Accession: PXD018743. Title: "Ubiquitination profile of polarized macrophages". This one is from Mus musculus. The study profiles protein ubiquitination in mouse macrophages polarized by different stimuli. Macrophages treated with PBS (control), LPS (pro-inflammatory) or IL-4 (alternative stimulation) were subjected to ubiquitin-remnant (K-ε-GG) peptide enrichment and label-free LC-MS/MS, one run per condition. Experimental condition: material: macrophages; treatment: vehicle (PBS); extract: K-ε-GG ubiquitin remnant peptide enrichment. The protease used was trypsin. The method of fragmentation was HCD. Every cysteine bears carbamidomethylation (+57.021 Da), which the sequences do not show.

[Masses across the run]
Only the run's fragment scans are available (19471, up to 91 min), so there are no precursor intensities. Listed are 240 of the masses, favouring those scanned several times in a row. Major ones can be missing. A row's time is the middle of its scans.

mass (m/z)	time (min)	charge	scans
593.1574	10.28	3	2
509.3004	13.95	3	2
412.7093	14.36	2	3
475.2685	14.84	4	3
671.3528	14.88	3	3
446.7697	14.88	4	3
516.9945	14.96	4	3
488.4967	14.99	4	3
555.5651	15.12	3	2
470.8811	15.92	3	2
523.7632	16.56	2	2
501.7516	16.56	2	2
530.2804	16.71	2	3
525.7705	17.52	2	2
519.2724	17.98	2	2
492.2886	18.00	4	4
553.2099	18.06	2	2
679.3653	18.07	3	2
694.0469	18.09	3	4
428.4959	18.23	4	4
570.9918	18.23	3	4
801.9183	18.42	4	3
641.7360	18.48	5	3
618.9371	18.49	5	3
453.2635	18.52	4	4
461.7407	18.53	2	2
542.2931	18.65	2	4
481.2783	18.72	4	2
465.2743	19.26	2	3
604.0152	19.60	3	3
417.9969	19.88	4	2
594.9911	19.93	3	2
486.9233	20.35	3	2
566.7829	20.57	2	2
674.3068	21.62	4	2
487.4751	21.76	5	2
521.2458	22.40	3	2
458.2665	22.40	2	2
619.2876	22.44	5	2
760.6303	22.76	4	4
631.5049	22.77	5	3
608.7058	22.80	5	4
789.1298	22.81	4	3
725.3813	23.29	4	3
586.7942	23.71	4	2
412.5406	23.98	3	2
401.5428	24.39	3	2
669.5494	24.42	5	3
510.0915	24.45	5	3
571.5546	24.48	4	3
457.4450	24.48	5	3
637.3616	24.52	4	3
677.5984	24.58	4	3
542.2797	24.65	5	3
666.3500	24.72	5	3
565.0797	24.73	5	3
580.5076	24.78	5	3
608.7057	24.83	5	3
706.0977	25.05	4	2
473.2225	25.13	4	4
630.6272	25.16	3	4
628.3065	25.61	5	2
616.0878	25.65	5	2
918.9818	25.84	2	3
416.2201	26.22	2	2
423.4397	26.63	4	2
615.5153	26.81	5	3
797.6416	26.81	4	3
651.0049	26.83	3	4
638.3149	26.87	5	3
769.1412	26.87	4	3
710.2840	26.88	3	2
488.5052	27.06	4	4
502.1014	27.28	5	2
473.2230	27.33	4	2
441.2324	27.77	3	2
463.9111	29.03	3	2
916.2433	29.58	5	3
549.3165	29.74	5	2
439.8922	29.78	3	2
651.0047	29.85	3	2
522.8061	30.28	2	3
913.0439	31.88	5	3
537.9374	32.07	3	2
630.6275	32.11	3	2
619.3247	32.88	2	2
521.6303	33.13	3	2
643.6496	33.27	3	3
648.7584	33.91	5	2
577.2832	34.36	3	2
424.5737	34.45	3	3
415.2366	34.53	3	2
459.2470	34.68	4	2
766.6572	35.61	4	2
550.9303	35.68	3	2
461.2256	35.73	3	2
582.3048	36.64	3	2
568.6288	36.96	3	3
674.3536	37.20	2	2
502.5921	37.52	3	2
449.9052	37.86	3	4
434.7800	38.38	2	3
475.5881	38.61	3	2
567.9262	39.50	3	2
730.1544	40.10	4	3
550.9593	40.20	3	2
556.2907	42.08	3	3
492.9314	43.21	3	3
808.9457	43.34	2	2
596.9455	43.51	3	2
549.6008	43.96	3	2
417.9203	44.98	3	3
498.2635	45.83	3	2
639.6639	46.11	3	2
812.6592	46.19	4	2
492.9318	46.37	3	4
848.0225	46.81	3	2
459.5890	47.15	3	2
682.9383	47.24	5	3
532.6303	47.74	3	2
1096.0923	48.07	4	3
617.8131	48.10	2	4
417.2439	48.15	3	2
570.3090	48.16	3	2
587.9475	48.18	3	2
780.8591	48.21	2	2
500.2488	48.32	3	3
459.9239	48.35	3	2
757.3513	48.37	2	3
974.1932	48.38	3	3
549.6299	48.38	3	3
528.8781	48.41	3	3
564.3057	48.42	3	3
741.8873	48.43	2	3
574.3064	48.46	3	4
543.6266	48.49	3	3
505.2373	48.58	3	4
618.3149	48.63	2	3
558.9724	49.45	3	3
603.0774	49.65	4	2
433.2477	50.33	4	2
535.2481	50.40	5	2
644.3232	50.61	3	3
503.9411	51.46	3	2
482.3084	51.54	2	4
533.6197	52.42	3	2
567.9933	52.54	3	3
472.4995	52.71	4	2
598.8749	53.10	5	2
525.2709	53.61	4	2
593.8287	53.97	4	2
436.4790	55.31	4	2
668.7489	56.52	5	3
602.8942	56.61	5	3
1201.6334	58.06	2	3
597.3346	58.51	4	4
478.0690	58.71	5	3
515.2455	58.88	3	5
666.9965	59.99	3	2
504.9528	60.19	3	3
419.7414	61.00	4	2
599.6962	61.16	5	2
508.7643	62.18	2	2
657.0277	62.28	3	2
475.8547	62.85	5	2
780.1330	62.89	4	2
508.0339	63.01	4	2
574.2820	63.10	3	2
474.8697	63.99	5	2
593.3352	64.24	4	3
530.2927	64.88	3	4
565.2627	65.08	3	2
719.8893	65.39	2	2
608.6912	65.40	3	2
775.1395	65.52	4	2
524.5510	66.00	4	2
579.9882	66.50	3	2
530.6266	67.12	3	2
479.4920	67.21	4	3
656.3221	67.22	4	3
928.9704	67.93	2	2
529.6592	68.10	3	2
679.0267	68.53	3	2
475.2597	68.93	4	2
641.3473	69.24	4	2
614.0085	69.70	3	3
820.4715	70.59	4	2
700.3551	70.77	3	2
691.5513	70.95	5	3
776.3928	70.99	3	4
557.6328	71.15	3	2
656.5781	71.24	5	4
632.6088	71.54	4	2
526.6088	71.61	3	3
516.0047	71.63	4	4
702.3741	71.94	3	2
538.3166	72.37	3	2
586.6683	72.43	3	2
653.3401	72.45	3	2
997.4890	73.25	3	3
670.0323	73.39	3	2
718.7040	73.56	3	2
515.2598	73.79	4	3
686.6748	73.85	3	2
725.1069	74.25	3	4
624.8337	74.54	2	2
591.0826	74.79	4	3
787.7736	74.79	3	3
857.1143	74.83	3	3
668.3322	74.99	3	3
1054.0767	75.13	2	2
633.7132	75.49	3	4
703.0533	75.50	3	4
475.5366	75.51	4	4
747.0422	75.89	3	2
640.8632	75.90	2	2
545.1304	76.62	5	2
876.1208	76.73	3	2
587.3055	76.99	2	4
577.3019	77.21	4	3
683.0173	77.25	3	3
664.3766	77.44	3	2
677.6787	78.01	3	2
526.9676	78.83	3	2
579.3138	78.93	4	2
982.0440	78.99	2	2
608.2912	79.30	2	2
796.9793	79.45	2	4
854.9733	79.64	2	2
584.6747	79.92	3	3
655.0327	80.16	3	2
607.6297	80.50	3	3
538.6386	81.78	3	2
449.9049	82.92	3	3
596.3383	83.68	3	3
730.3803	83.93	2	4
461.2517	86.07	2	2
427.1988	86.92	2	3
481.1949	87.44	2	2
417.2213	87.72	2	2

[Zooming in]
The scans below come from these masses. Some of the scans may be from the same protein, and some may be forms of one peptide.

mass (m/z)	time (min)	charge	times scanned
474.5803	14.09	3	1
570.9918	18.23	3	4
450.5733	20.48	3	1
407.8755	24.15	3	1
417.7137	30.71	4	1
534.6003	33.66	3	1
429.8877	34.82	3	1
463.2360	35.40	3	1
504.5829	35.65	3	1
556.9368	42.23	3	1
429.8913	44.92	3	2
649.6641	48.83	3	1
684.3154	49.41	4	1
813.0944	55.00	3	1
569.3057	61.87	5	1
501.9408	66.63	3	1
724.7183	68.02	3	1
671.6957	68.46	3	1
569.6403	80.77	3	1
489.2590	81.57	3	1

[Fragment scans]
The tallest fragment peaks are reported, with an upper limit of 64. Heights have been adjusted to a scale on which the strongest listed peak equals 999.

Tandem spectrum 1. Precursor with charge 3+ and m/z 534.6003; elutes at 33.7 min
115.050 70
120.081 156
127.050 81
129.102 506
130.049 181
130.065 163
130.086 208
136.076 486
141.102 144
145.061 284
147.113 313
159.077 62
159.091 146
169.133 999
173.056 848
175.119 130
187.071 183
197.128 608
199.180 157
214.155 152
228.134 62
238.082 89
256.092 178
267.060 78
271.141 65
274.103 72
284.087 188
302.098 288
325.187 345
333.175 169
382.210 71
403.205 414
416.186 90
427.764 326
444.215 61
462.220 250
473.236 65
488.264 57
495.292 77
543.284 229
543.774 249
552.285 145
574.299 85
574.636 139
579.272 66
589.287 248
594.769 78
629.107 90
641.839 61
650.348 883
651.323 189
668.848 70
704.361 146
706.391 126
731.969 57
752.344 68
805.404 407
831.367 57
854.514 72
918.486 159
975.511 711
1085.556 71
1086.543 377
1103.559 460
Annotation:
y1 +K: 147.113
y3 +GE: 333.175
y4 +E: 462.220
y5 +K[+114.0429]: 704.361
y6 +T: 805.404
y6²⁺: 403.205
y7 +L: 918.486
y8 +G: 975.511
y8²⁺: 488.264
y9 +Q: 1103.559
y9²⁺: 552.285
y11²⁺ +PV: 650.348
b2 +DG: 173.056
b3 +E: 302.098
y1-H2O: 129.102
y1-NH3: 130.086
y4-H2O: 444.215
y9-H2O: 1085.556
y9-NH3: 1086.543
y9-H2O²⁺: 543.284
y9-NH3²⁺: 543.774
y11-NH3²⁺: 641.839
b3-H2O: 284.087
a2: 145.061
a3: 274.103
internal GE-CO: 159.077
internal PV-CO: 169.133
internal GE: 187.071
internal PV: 197.128
internal VQ: 228.134
internal PVQ: 325.187
internal PVQG: 382.210
internal TK[+114.0429]E: 473.236
internal PVQGL: 495.292
Putative peptide: DGEPVQGLTK[+114.0429]EGEK via the M+1 peak (99%)

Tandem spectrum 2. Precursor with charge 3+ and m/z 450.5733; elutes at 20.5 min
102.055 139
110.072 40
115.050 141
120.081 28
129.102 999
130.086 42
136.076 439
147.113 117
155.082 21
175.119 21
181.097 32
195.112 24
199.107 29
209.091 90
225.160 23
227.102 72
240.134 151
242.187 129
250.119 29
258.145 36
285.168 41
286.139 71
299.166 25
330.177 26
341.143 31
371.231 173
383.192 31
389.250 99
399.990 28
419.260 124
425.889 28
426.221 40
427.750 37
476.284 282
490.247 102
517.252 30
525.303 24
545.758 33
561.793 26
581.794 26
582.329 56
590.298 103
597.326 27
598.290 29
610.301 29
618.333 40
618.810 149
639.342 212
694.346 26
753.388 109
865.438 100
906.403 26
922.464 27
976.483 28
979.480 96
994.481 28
Annotation:
y1 +K: 147.113
y2 +K[+114.0429]: 389.250
y3 +S: 476.284
y4 +Y: 639.342
y5 +N: 753.388
y7 +PE: 979.480
y7²⁺: 490.247
y9²⁺ +KE: 618.810
b2 +IK: 242.187
b3 +E: 371.231
b5 +PE: 597.326
b5²⁺: 299.166
y1-H2O: 129.102
y1-NH3: 130.086
y8-H2O²⁺: 545.758
y9-NH3²⁺: 610.301
b2-NH3: 225.160
b6-NH3: 694.346
internal EP-CO: 199.107
internal EP-H2O: 209.091
internal EP: 227.102
internal KE-H2O: 240.134
internal KE: 258.145
internal SK[+114.0429]: 330.177
internal PEN: 341.143
imm. E: 102.055
imm. Y: 136.076
Putative peptide: IKEPENYSK[+114.0429]K (99%)

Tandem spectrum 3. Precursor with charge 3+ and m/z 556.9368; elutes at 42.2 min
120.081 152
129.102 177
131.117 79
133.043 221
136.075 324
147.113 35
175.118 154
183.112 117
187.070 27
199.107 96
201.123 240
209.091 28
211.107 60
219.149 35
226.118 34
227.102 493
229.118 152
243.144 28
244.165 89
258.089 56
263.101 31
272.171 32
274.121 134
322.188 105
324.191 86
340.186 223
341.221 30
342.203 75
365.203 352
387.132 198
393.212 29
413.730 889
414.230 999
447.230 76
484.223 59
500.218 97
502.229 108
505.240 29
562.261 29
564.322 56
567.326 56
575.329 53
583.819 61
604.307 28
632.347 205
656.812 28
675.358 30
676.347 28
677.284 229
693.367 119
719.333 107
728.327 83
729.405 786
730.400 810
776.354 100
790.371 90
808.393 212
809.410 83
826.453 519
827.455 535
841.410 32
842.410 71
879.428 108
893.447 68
Annotation:
y1 +R: 175.118
y2 +F: 322.188
y3 +K[+114.0429]: 564.322
y4 +E: 693.367
y5 +D: 808.393
y6 +A: 879.428
b2 +NK: 243.144
b4 +FD: 505.240
b5 +V: 604.307
b6 +D: 719.333
b7 +A: 790.371
y4-H2O: 675.358
b2-NH3: 226.118
imm. F: 120.081
Putative peptide: NKFDVDAADEK[+114.0429]FR (90%)

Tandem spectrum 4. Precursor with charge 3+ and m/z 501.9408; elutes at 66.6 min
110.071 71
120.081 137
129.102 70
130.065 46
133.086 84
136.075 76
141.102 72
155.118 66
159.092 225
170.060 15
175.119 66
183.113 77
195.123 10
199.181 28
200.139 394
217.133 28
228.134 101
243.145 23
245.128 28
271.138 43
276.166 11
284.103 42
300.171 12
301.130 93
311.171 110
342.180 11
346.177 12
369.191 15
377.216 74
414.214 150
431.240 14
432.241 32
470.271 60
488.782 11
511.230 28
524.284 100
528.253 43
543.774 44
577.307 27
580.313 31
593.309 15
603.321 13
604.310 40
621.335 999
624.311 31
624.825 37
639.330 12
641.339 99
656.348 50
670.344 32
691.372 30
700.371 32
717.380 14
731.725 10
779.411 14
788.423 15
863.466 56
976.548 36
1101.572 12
Annotation:
y1 +R: 175.119
y2 +T: 276.166
y3 +T: 377.216
y4 +F: 524.284
y5 +P: 621.335
y5²⁺: 311.171
y6 +K[+114.0429]: 863.466
y6²⁺: 432.241
y7 +L: 976.548
y7²⁺: 488.782
b2 +NL: 228.134
b3 +W: 414.214
b4 +N: 528.253
b5 +L: 641.339
y5-H2O: 603.321
y5-NH3: 604.310
b4-NH3: 511.230
b5-NH3: 624.311
b10-H2O²⁺: 656.348
a2: 200.139
internal PF-CO: 217.133
internal PF: 245.128
internal LW: 300.171
internal WN: 301.130
internal PFT: 346.177
internal NLK[+114.0429]: 470.271
imm. F: 120.081
imm. W: 159.092
Putative peptide: NLWNLK[+114.0429]PFTTR (99%)

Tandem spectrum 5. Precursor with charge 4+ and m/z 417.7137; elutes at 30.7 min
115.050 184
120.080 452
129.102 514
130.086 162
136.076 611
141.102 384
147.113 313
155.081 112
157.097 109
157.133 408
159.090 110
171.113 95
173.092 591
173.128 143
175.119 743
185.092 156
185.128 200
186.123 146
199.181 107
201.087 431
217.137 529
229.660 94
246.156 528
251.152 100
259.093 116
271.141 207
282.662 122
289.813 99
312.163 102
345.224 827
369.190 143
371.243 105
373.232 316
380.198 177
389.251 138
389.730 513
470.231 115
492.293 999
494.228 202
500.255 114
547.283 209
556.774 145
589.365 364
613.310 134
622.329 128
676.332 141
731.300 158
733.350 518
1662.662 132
Annotation:
y1 +R: 175.119
y2 +A: 246.156
y3 +V: 345.224
y5 +SD: 547.283
y6 +E: 676.332
y7 +G: 733.350
y9²⁺ +HK[+114.0429]: 556.774
y10²⁺ +L: 613.310
b2 +LA: 185.128
a2: 157.133
internal ELHK[+114.0429]: 622.329
Putative peptide: LAEELHK[+114.0429]GESDVAR (99%)

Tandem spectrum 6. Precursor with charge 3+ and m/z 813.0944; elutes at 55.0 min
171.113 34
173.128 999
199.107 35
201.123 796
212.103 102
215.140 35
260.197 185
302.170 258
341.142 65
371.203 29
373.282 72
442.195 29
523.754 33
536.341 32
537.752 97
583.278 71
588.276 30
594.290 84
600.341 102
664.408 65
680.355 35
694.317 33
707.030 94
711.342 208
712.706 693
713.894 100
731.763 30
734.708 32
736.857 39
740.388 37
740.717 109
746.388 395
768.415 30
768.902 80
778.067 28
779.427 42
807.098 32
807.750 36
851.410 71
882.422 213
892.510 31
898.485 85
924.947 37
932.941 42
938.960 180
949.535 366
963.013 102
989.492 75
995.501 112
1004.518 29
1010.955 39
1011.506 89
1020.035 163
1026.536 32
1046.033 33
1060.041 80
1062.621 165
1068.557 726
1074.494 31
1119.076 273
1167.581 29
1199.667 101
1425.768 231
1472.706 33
Annotation:
y2 +IK: 260.197
y3 +I: 373.282
y4 +Y: 536.341
y5 +Q: 664.408
y6 +D: 779.427
y7 +L: 892.510
y8 +G: 949.535
y9 +L: 1062.621
y10 +H: 1199.667
y10²⁺: 600.341
y12 +PE: 1425.768
y14²⁺ +K[+114.0429]Q: 898.485
y15²⁺ +E: 963.013
y16²⁺ +N: 1020.035
y17²⁺ +P: 1068.557
y17³⁺: 712.706
y18²⁺ +T: 1119.076
y18³⁺: 746.388
b2 +SI: 201.123
b3 +T: 302.170
y13-H2O²⁺: 768.415
y13-NH3²⁺: 768.902
y16-NH3²⁺: 1011.506
y17-NH3²⁺: 1060.041
a2: 173.128
precursor-H2O³⁺: 807.098
internal LG: 171.113
internal TP: 199.107
internal PN: 212.103
internal IT: 215.140
internal PNE: 341.142
internal K[+114.0429]Q: 371.203
internal TPNE: 442.195
internal PNEK[+114.0429]: 583.278
internal PNEK[+114.0429]Q: 711.342
Putative peptide: SITPNEK[+114.0429]QPEHLGLDQYIIK (99%)

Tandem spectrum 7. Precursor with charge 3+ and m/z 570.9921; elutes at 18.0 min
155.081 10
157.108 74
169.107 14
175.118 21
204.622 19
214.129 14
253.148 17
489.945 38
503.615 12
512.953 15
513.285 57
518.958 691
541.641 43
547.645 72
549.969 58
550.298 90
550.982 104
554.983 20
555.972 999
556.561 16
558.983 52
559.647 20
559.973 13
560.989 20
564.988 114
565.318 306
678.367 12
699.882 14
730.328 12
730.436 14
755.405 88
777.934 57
Annotation: none
Putative peptide: no confident match

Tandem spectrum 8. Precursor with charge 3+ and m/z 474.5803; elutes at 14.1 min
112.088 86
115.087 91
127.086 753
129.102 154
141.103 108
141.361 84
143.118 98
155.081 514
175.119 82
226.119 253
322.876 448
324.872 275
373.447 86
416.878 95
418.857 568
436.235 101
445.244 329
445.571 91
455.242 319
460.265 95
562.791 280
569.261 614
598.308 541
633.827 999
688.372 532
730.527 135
Annotation:
y1 +R: 175.119
y4 +PHC: 569.261
y8²⁺: 562.791
y9²⁺ +A: 598.308
y10²⁺ +A: 633.827
y11³⁺ +P: 455.242
b2 +GP: 155.081
b3 +A: 226.119
a2: 127.086
imm. R-NH3: 112.088
Putative peptide: GPAAGK[+114.0429]QKPHCR via the M+1 peak (45%) or GPAAGKQK[+114.0429]PHCR via the M+1 peak (45%)

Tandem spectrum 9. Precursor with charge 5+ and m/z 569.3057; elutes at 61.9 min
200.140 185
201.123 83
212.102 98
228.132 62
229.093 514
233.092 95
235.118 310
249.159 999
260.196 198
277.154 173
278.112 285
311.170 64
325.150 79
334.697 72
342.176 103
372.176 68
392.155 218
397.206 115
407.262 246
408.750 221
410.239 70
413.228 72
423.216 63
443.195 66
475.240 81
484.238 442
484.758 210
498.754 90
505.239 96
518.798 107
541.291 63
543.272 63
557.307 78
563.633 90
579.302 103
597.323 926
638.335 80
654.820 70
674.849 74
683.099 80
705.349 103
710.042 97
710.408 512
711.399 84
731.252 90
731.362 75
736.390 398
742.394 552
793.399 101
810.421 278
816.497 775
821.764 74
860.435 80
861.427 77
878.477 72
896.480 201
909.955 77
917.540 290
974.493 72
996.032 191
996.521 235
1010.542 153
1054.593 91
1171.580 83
Annotation: none
Putative peptide: no peptide assigned

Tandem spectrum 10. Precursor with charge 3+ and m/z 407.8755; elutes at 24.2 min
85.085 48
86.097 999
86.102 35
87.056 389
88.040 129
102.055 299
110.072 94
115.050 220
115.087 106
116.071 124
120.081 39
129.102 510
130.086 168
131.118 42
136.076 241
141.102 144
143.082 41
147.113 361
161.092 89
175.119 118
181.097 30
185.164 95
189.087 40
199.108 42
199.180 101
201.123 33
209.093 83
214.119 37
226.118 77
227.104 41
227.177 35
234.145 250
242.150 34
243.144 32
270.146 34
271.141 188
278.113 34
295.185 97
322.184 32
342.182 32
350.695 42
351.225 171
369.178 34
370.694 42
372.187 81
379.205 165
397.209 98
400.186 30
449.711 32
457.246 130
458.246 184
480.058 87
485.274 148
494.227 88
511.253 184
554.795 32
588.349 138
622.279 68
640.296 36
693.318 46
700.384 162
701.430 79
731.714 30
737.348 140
Annotation:
y1 +K: 147.113
y2 +S: 234.145
y3 +Y: 397.209
y3²⁺: 199.108
y4 +N: 511.253
y5 +E: 640.296
y6 +P: 737.348
y6²⁺: 369.178
b3 +IK[+114.0429]E: 485.274
y1-H2O: 129.102
y1-NH3: 130.086
y4-NH3: 494.227
y5-H2O: 622.279
imm. L/I: 86.097
imm. N: 87.056
imm. E: 102.055
imm. Y: 136.076
Putative peptide: IK[+114.0429]EPENYSK (99%)

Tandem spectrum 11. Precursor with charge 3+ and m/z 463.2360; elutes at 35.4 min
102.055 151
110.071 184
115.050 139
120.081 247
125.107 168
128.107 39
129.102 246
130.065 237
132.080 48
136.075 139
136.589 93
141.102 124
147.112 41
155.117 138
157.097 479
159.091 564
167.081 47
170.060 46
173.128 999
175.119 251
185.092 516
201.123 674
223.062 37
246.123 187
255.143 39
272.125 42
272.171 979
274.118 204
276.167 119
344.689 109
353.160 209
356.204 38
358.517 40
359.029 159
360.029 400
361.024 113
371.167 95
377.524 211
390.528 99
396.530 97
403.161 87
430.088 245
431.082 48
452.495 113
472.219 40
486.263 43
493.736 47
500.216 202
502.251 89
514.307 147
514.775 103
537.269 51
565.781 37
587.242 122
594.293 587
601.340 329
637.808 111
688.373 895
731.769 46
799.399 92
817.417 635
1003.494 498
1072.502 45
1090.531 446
Annotation:
y1 +R: 175.119
y2 +P: 272.171
y2²⁺: 136.589
y3 +K[+114.0429]: 514.307
y4 +S: 601.340
y5 +S: 688.373
y5²⁺: 344.689
y6 +E: 817.417
y7 +W: 1003.494
y7²⁺: 502.251
y8 +S: 1090.531
y9²⁺ +P: 594.293
y9³⁺: 396.530
y10²⁺ +S: 637.808
b2 +LS: 201.123
y2-NH3: 255.143
y6-H2O: 799.399
y7-NH3²⁺: 493.736
a2: 173.128
internal SP-CO: 157.097
internal SP-H2O: 167.081
internal SP: 185.092
internal SW-CO: 246.123
internal SPS: 272.125
internal SW: 274.118
internal SWE: 403.161
internal PSWE: 500.216
internal PSWES: 587.242
imm. E: 102.055
imm. W: 159.091
Putative peptide: LSPSWESSK[+114.0429]PR (99%)

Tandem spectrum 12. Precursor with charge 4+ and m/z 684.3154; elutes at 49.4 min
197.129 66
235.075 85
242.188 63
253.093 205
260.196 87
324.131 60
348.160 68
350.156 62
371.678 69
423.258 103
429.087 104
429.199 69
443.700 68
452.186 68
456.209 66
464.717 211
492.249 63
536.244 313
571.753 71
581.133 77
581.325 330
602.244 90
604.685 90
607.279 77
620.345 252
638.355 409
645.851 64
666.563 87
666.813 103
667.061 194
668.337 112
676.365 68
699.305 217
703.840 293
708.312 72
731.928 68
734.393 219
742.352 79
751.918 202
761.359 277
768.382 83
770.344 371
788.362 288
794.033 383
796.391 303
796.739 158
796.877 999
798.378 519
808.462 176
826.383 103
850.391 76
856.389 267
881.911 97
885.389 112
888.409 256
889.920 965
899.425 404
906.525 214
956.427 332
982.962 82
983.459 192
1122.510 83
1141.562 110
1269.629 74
Annotation:
y2 +IK: 260.196
y3 +Y: 423.258
y5 +GT: 581.325
y6 +G: 638.355
y7 +C: 798.378
y8 +T: 899.425
y9 +K[+114.0429]: 1141.562
y10 +Q: 1269.629
y11²⁺ +H: 703.840
y12²⁺ +D: 761.359
y13²⁺ +A: 796.877
y14²⁺ +W: 889.920
y15²⁺ +W: 982.962
y18³⁺ +HDY: 794.033
y21³⁺ +PSV: 888.409
b5: 492.249
b6 +D: 607.279
b7 +Y: 770.344
b8 +W: 956.427
b9²⁺ +W: 571.753
y2-H2O: 242.188
y6-H2O: 620.345
y13-NH3²⁺: 788.362
a7: 742.352
internal HD: 253.093
internal ADH: 324.131
internal ADHQ: 452.186
internal PSVHD: 536.244
internal PSVHDY: 699.305
Putative peptide: APSVHDYWWADHQK[+114.0429]TCGGTYIK (99%)

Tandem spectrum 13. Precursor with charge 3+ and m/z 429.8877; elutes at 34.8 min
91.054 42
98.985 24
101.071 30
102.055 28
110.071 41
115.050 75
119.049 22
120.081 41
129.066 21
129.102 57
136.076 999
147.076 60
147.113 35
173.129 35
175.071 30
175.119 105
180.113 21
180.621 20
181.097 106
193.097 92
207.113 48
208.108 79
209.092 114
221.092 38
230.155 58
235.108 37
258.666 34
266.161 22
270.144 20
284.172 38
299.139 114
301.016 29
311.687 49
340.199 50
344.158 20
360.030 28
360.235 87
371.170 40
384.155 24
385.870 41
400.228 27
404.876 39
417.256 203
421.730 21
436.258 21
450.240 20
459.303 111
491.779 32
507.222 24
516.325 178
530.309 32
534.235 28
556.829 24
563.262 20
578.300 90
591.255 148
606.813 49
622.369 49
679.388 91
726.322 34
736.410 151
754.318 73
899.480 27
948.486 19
Annotation:
y1 +R: 175.119
y2 +K[+114.0429]: 417.256
y3 +V: 516.325
y3²⁺: 258.666
y4 +Y: 679.388
y4²⁺: 340.199
y5 +G: 736.410
y6 +Y: 899.480
y6²⁺: 450.240
y2-NH3: 400.228
b2-H2O: 208.108
b2-NH3: 209.092
b3-H2O: 371.170
b4-H2O: 534.235
b5-H2O: 591.255
b6-H2O: 754.318
a1: 101.071
internal YG-CO: 193.097
internal YG: 221.092
internal YYG: 384.155
imm. Y: 136.076
Putative peptide: QPYYGYVK[+114.0429]R (99%)

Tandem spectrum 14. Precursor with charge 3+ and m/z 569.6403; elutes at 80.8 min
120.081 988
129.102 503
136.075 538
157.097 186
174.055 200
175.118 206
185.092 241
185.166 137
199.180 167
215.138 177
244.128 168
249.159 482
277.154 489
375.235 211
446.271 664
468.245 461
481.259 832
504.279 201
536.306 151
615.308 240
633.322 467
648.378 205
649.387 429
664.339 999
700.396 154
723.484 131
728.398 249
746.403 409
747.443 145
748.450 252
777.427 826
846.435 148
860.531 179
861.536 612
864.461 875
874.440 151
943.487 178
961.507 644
Annotation:
y1 +R: 175.118
y3 +SI: 375.235
y4 +A: 446.271
y5 +W[+31.9898]: 664.339
y6 +L: 777.427
y7 +S: 864.461
y8 +P: 961.507
y8²⁺: 481.259
b5: 633.322
b6 +L: 746.403
b4-H2O: 468.245
b5-H2O: 615.308
b6-H2O: 728.398
a2: 215.138
internal PS-CO: 157.097
internal PS: 185.092
internal KD: 244.128
internal LKDF: 504.279
imm. F: 120.081
Putative peptide: ELKDFLPSLW[+31.9898]ASIR (90%)

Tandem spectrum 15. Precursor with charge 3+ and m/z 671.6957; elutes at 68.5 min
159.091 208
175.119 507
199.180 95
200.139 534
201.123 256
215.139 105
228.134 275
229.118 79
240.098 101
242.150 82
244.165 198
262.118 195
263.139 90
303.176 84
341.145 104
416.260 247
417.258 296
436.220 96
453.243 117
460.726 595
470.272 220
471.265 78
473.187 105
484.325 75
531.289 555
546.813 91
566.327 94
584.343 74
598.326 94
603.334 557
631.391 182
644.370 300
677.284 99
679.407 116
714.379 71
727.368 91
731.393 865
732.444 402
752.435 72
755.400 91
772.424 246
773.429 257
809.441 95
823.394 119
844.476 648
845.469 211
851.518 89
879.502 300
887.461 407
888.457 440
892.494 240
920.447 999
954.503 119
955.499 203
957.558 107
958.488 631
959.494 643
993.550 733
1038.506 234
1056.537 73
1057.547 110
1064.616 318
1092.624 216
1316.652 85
Annotation:
y1 +R: 175.119
y2 +K[+114.0429]: 417.258
y3 +W: 603.334
y4 +Q: 731.393
y5 +I: 844.476
y6 +L: 957.558
y9 +DDE: 1316.652
b4: 471.265
b5 +I: 584.343
b9: 1056.537
y4-NH3: 714.379
b2-NH3: 240.098
b3-NH3: 341.145
b4-H2O: 453.243
b5-H2O: 566.327
b6-H2O: 679.407
b9-H2O: 1038.506
internal LDDE: 473.187
imm. W: 159.091
Putative peptide: QQTIILDDELIQWK[+114.0429]R (99%)

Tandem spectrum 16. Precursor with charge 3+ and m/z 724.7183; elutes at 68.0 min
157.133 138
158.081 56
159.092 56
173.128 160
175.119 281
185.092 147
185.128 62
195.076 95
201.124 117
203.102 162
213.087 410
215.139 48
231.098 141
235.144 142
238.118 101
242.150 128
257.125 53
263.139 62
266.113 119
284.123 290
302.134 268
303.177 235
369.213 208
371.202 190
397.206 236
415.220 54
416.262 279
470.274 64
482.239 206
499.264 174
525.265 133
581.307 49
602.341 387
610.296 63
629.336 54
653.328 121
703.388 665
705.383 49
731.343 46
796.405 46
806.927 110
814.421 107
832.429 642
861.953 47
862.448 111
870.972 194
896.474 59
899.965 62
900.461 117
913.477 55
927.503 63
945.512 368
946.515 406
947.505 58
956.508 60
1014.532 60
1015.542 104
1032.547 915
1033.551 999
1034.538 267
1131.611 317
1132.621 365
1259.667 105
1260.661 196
Annotation:
y1 +R: 175.119
y2 +Q: 303.177
y3 +L: 416.262
y4 +W: 602.341
y5 +T: 703.388
y6 +E: 832.429
y7 +L: 945.512
y8 +S: 1032.547
y9 +V: 1131.611
y10 +Q: 1259.667
b2 +ET: 231.098
b3 +A: 302.134
b4 +L: 415.220
b7 +QQK[+114.0429]: 913.477
y6-H2O: 814.421
y7-H2O: 927.503
y8-H2O: 1014.532
y12-NH3²⁺: 806.927
b2-H2O: 213.087
b3-H2O: 284.123
b4-H2O: 397.206
b5-H2O: 525.265
b6-H2O: 653.328
a2: 203.102
internal AL-CO: 157.133
internal SL-CO: 173.128
internal AL: 185.128
internal SL: 201.124
internal LQ: 242.150
internal QQ: 257.125
internal QK[+114.0429]: 371.202
internal K[+114.0429]QV: 470.274
internal QQK[+114.0429]: 499.264
imm. W: 159.092
y7 M+1: 946.515
y8 M+1: 1033.551
y9 M+1: 1132.621
Putative peptide: ETALQQK[+114.0429]QVSLETWLQR (99%)

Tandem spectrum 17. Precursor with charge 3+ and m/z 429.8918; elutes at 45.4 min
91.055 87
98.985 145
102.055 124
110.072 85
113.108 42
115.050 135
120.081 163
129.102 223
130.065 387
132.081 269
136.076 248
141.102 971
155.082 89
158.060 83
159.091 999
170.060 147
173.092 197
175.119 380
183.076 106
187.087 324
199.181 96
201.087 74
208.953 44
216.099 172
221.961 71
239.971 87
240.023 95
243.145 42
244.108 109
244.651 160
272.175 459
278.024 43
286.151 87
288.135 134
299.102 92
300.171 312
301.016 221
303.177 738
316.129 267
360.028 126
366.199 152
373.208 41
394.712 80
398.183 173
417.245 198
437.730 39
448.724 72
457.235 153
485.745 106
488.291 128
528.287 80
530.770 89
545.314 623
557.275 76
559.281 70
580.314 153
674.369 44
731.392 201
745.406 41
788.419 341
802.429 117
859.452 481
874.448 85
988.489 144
Annotation:
y1 +R: 175.119
y2 +Q: 303.177
y3 +K[+114.0429]: 545.314
y4 +W: 731.392
y4²⁺: 366.199
y5 +G: 788.419
y5²⁺: 394.712
y6 +A: 859.452
y7 +E: 988.489
b2 +LW: 300.171
b5 +EAG: 557.275
y2-NH3: 286.151
y3-NH3: 528.287
y7-H2O²⁺: 485.745
a2: 272.175
internal EA-CO: 173.092
internal EA-H2O: 183.076
internal EA: 201.087
internal GW: 244.108
internal WE-CO: 288.135
internal WE: 316.129
imm. E: 102.055
imm. W: 159.091
Putative peptide: LWEAGWK[+114.0429]QR (99%)

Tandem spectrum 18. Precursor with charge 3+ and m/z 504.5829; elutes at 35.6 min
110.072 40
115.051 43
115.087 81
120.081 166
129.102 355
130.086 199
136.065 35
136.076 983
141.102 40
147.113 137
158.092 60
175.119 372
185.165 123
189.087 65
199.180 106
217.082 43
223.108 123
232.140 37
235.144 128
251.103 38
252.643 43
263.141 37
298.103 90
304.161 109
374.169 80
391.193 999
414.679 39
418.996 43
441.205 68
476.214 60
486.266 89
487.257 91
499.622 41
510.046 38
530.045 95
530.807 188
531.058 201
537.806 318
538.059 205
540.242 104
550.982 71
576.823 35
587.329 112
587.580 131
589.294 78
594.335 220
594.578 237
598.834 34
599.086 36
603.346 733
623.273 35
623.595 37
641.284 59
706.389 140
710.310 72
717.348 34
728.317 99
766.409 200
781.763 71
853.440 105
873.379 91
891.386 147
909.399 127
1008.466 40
Annotation:
y1 +R: 175.119
y2 +E: 304.161
y3 +S: 391.193
y4²⁺ +L: 252.643
y5 +V: 603.346
y6 +Y: 766.409
y7 +S: 853.440
b7: 909.399
b8 +V: 1008.466
y1-NH3: 158.092
y3-NH3: 374.169
y4-H2O: 486.266
b3-H2O: 298.103
b4-H2O: 540.242
b5-H2O: 641.284
b6-H2O: 728.317
b7-H2O: 891.386
internal TS: 189.087
internal SE: 217.082
internal SY-CO: 223.108
internal YV-CO: 235.144
internal SY: 251.103
internal YV: 263.141
imm. Y: 136.076
Putative peptide: EGEK[+114.0429]TSYVLSER (99%)

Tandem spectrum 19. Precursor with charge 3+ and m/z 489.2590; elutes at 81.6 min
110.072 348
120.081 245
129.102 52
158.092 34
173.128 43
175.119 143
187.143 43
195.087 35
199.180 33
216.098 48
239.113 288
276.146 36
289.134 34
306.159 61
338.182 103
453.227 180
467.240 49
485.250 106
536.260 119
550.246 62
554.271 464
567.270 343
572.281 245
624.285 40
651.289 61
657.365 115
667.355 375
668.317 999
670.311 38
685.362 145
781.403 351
Annotation:
y1 +R: 175.119
y2 +M: 306.159
y3 +F: 453.227
y4 +N: 567.270
y5 +T: 668.317
y6 +I: 781.403
b2 +HT: 239.113
b3 +V: 338.182
b4 +F: 485.250
b5 +S: 572.281
b6 +I: 685.362
y1-NH3: 158.092
y2-NH3: 289.134
y4-NH3: 550.246
y5-NH3: 651.289
b4-H2O: 467.240
b5-H2O: 554.271
b6-H2O: 667.355
internal TN: 216.098
imm. H: 110.072
imm. F: 120.081
Putative peptide: HTVFSIITNFMR (99%)

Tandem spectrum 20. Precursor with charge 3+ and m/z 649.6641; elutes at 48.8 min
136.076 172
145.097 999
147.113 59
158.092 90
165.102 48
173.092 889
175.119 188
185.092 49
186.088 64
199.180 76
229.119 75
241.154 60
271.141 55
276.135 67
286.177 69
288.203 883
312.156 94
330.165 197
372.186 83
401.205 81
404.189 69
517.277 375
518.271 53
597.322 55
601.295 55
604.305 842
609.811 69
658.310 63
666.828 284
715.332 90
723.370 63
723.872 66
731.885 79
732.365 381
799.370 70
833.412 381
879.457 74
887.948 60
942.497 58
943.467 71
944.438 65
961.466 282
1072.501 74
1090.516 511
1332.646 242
Annotation:
y1 +R: 175.119
y2 +L: 288.203
y5 +GGD: 517.277
y6 +S: 604.305
y7 +Q: 732.365
y8 +T: 833.412
y9 +Q: 961.466
y10 +E: 1090.516
y11 +K[+114.0429]: 1332.646
y11²⁺: 666.828
y12²⁺ +I: 723.370
y15²⁺ +LDT: 887.948
b2 +TA: 173.092
b3 +L: 286.177
b4 +D: 401.205
y1-NH3: 158.092
y7-NH3: 715.332
y9-H2O: 943.467
y9-NH3: 944.438
y10-H2O: 1072.501
y11-NH3²⁺: 658.310
b6-H2O: 597.322
a2: 145.097
internal LD: 229.119
internal LDT-H2O: 312.156
internal LDT: 330.165
internal K[+114.0429]E: 372.186
internal K[+114.0429]EQT: 601.295
y12²⁺ M+1: 723.872
Putative peptide: TALDTIK[+114.0429]EQTQSGGDLR (99%)

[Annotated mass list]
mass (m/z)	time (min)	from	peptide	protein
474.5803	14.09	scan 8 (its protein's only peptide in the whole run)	GPAAGK[+114.0429]QKPHCR via the M+1 peak (site uncertain)	Gtf3c2 (rests on one peptide)
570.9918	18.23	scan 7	unassigned	-
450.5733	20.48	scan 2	IKEPENYSK[+114.0429]K	Sprtn
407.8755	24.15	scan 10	IK[+114.0429]EPENYSK	Sprtn
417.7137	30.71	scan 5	LAEELHK[+114.0429]GESDVAR	Mms19
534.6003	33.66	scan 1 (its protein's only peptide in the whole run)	DGEPVQGLTK[+114.0429]EGEK via the M+1 peak	Man2c1 (rests on one peptide)
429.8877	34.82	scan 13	QPYYGYVK[+114.0429]R	Sprtn
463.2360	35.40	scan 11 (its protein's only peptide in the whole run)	LSPSWESSK[+114.0429]PR	Tgfbr2 (rests on one peptide)
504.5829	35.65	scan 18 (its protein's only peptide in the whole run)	EGEK[+114.0429]TSYVLSER	Man2c1 (rests on one peptide)
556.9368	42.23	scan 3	NKFDVDAADEK[+114.0429]FR	Xrn2
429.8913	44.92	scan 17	LWEAGWK[+114.0429]QR	Xrn2
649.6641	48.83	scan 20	TALDTIK[+114.0429]EQTQSGGDLR	Sprtn
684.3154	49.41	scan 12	APSVHDYWWADHQK[+114.0429]TCGGTYIK	Sprtn
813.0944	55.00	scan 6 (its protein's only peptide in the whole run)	SITPNEK[+114.0429]QPEHLGLDQYIIK	Micu1 (rests on one peptide)
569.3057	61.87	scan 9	unassigned	-
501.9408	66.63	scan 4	NLWNLK[+114.0429]PFTTR	Stat5a
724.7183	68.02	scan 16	ETALQQK[+114.0429]QVSLETWLQR	Stat5a (or a close relative)
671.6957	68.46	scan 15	QQTIILDDELIQWK[+114.0429]R	Stat5a (or a close relative)
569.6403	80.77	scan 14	ELKDFLPSLW[+31.9898]ASIR	Mms19
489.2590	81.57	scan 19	HTVFSIITNFMR	Mms19

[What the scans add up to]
- Scans 1 and 18: 2 peptides of Alpha-mannosidase 2C1 (Man2c1, Q91W89). These scans cover residues 111-132 of its 1039 residues.
- Scans 2, 10, 12, 13 and 20: 5 peptides of DNA-dependent metalloprotease SPRTN (Sprtn, G3X912). These scans cover residues 178-186, 191-222 and 426-442 of its 497 residues.
- Scans 3 and 17: 2 peptides of 5'-3' exoribonuclease 2 (Xrn2, Q9DBR1). These scans cover residues 511-519 and 523-535 of its 951 residues.
- Scans 4, 15 and 16: 3 peptides of Signal transducer and activator of transcription 5A (Stat5a, P42230). These scans cover residues 201-217, 243-257 and 639-649 of its 793 residues. 2 of the peptides could also come from a close relative.
- Scans 5, 14 and 19: 3 peptides of MMS19 nucleotide excision repair protein homolog (Mms19, Q9D071). These scans cover residues 150-161, 294-307 and 530-543 of its 1031 residues.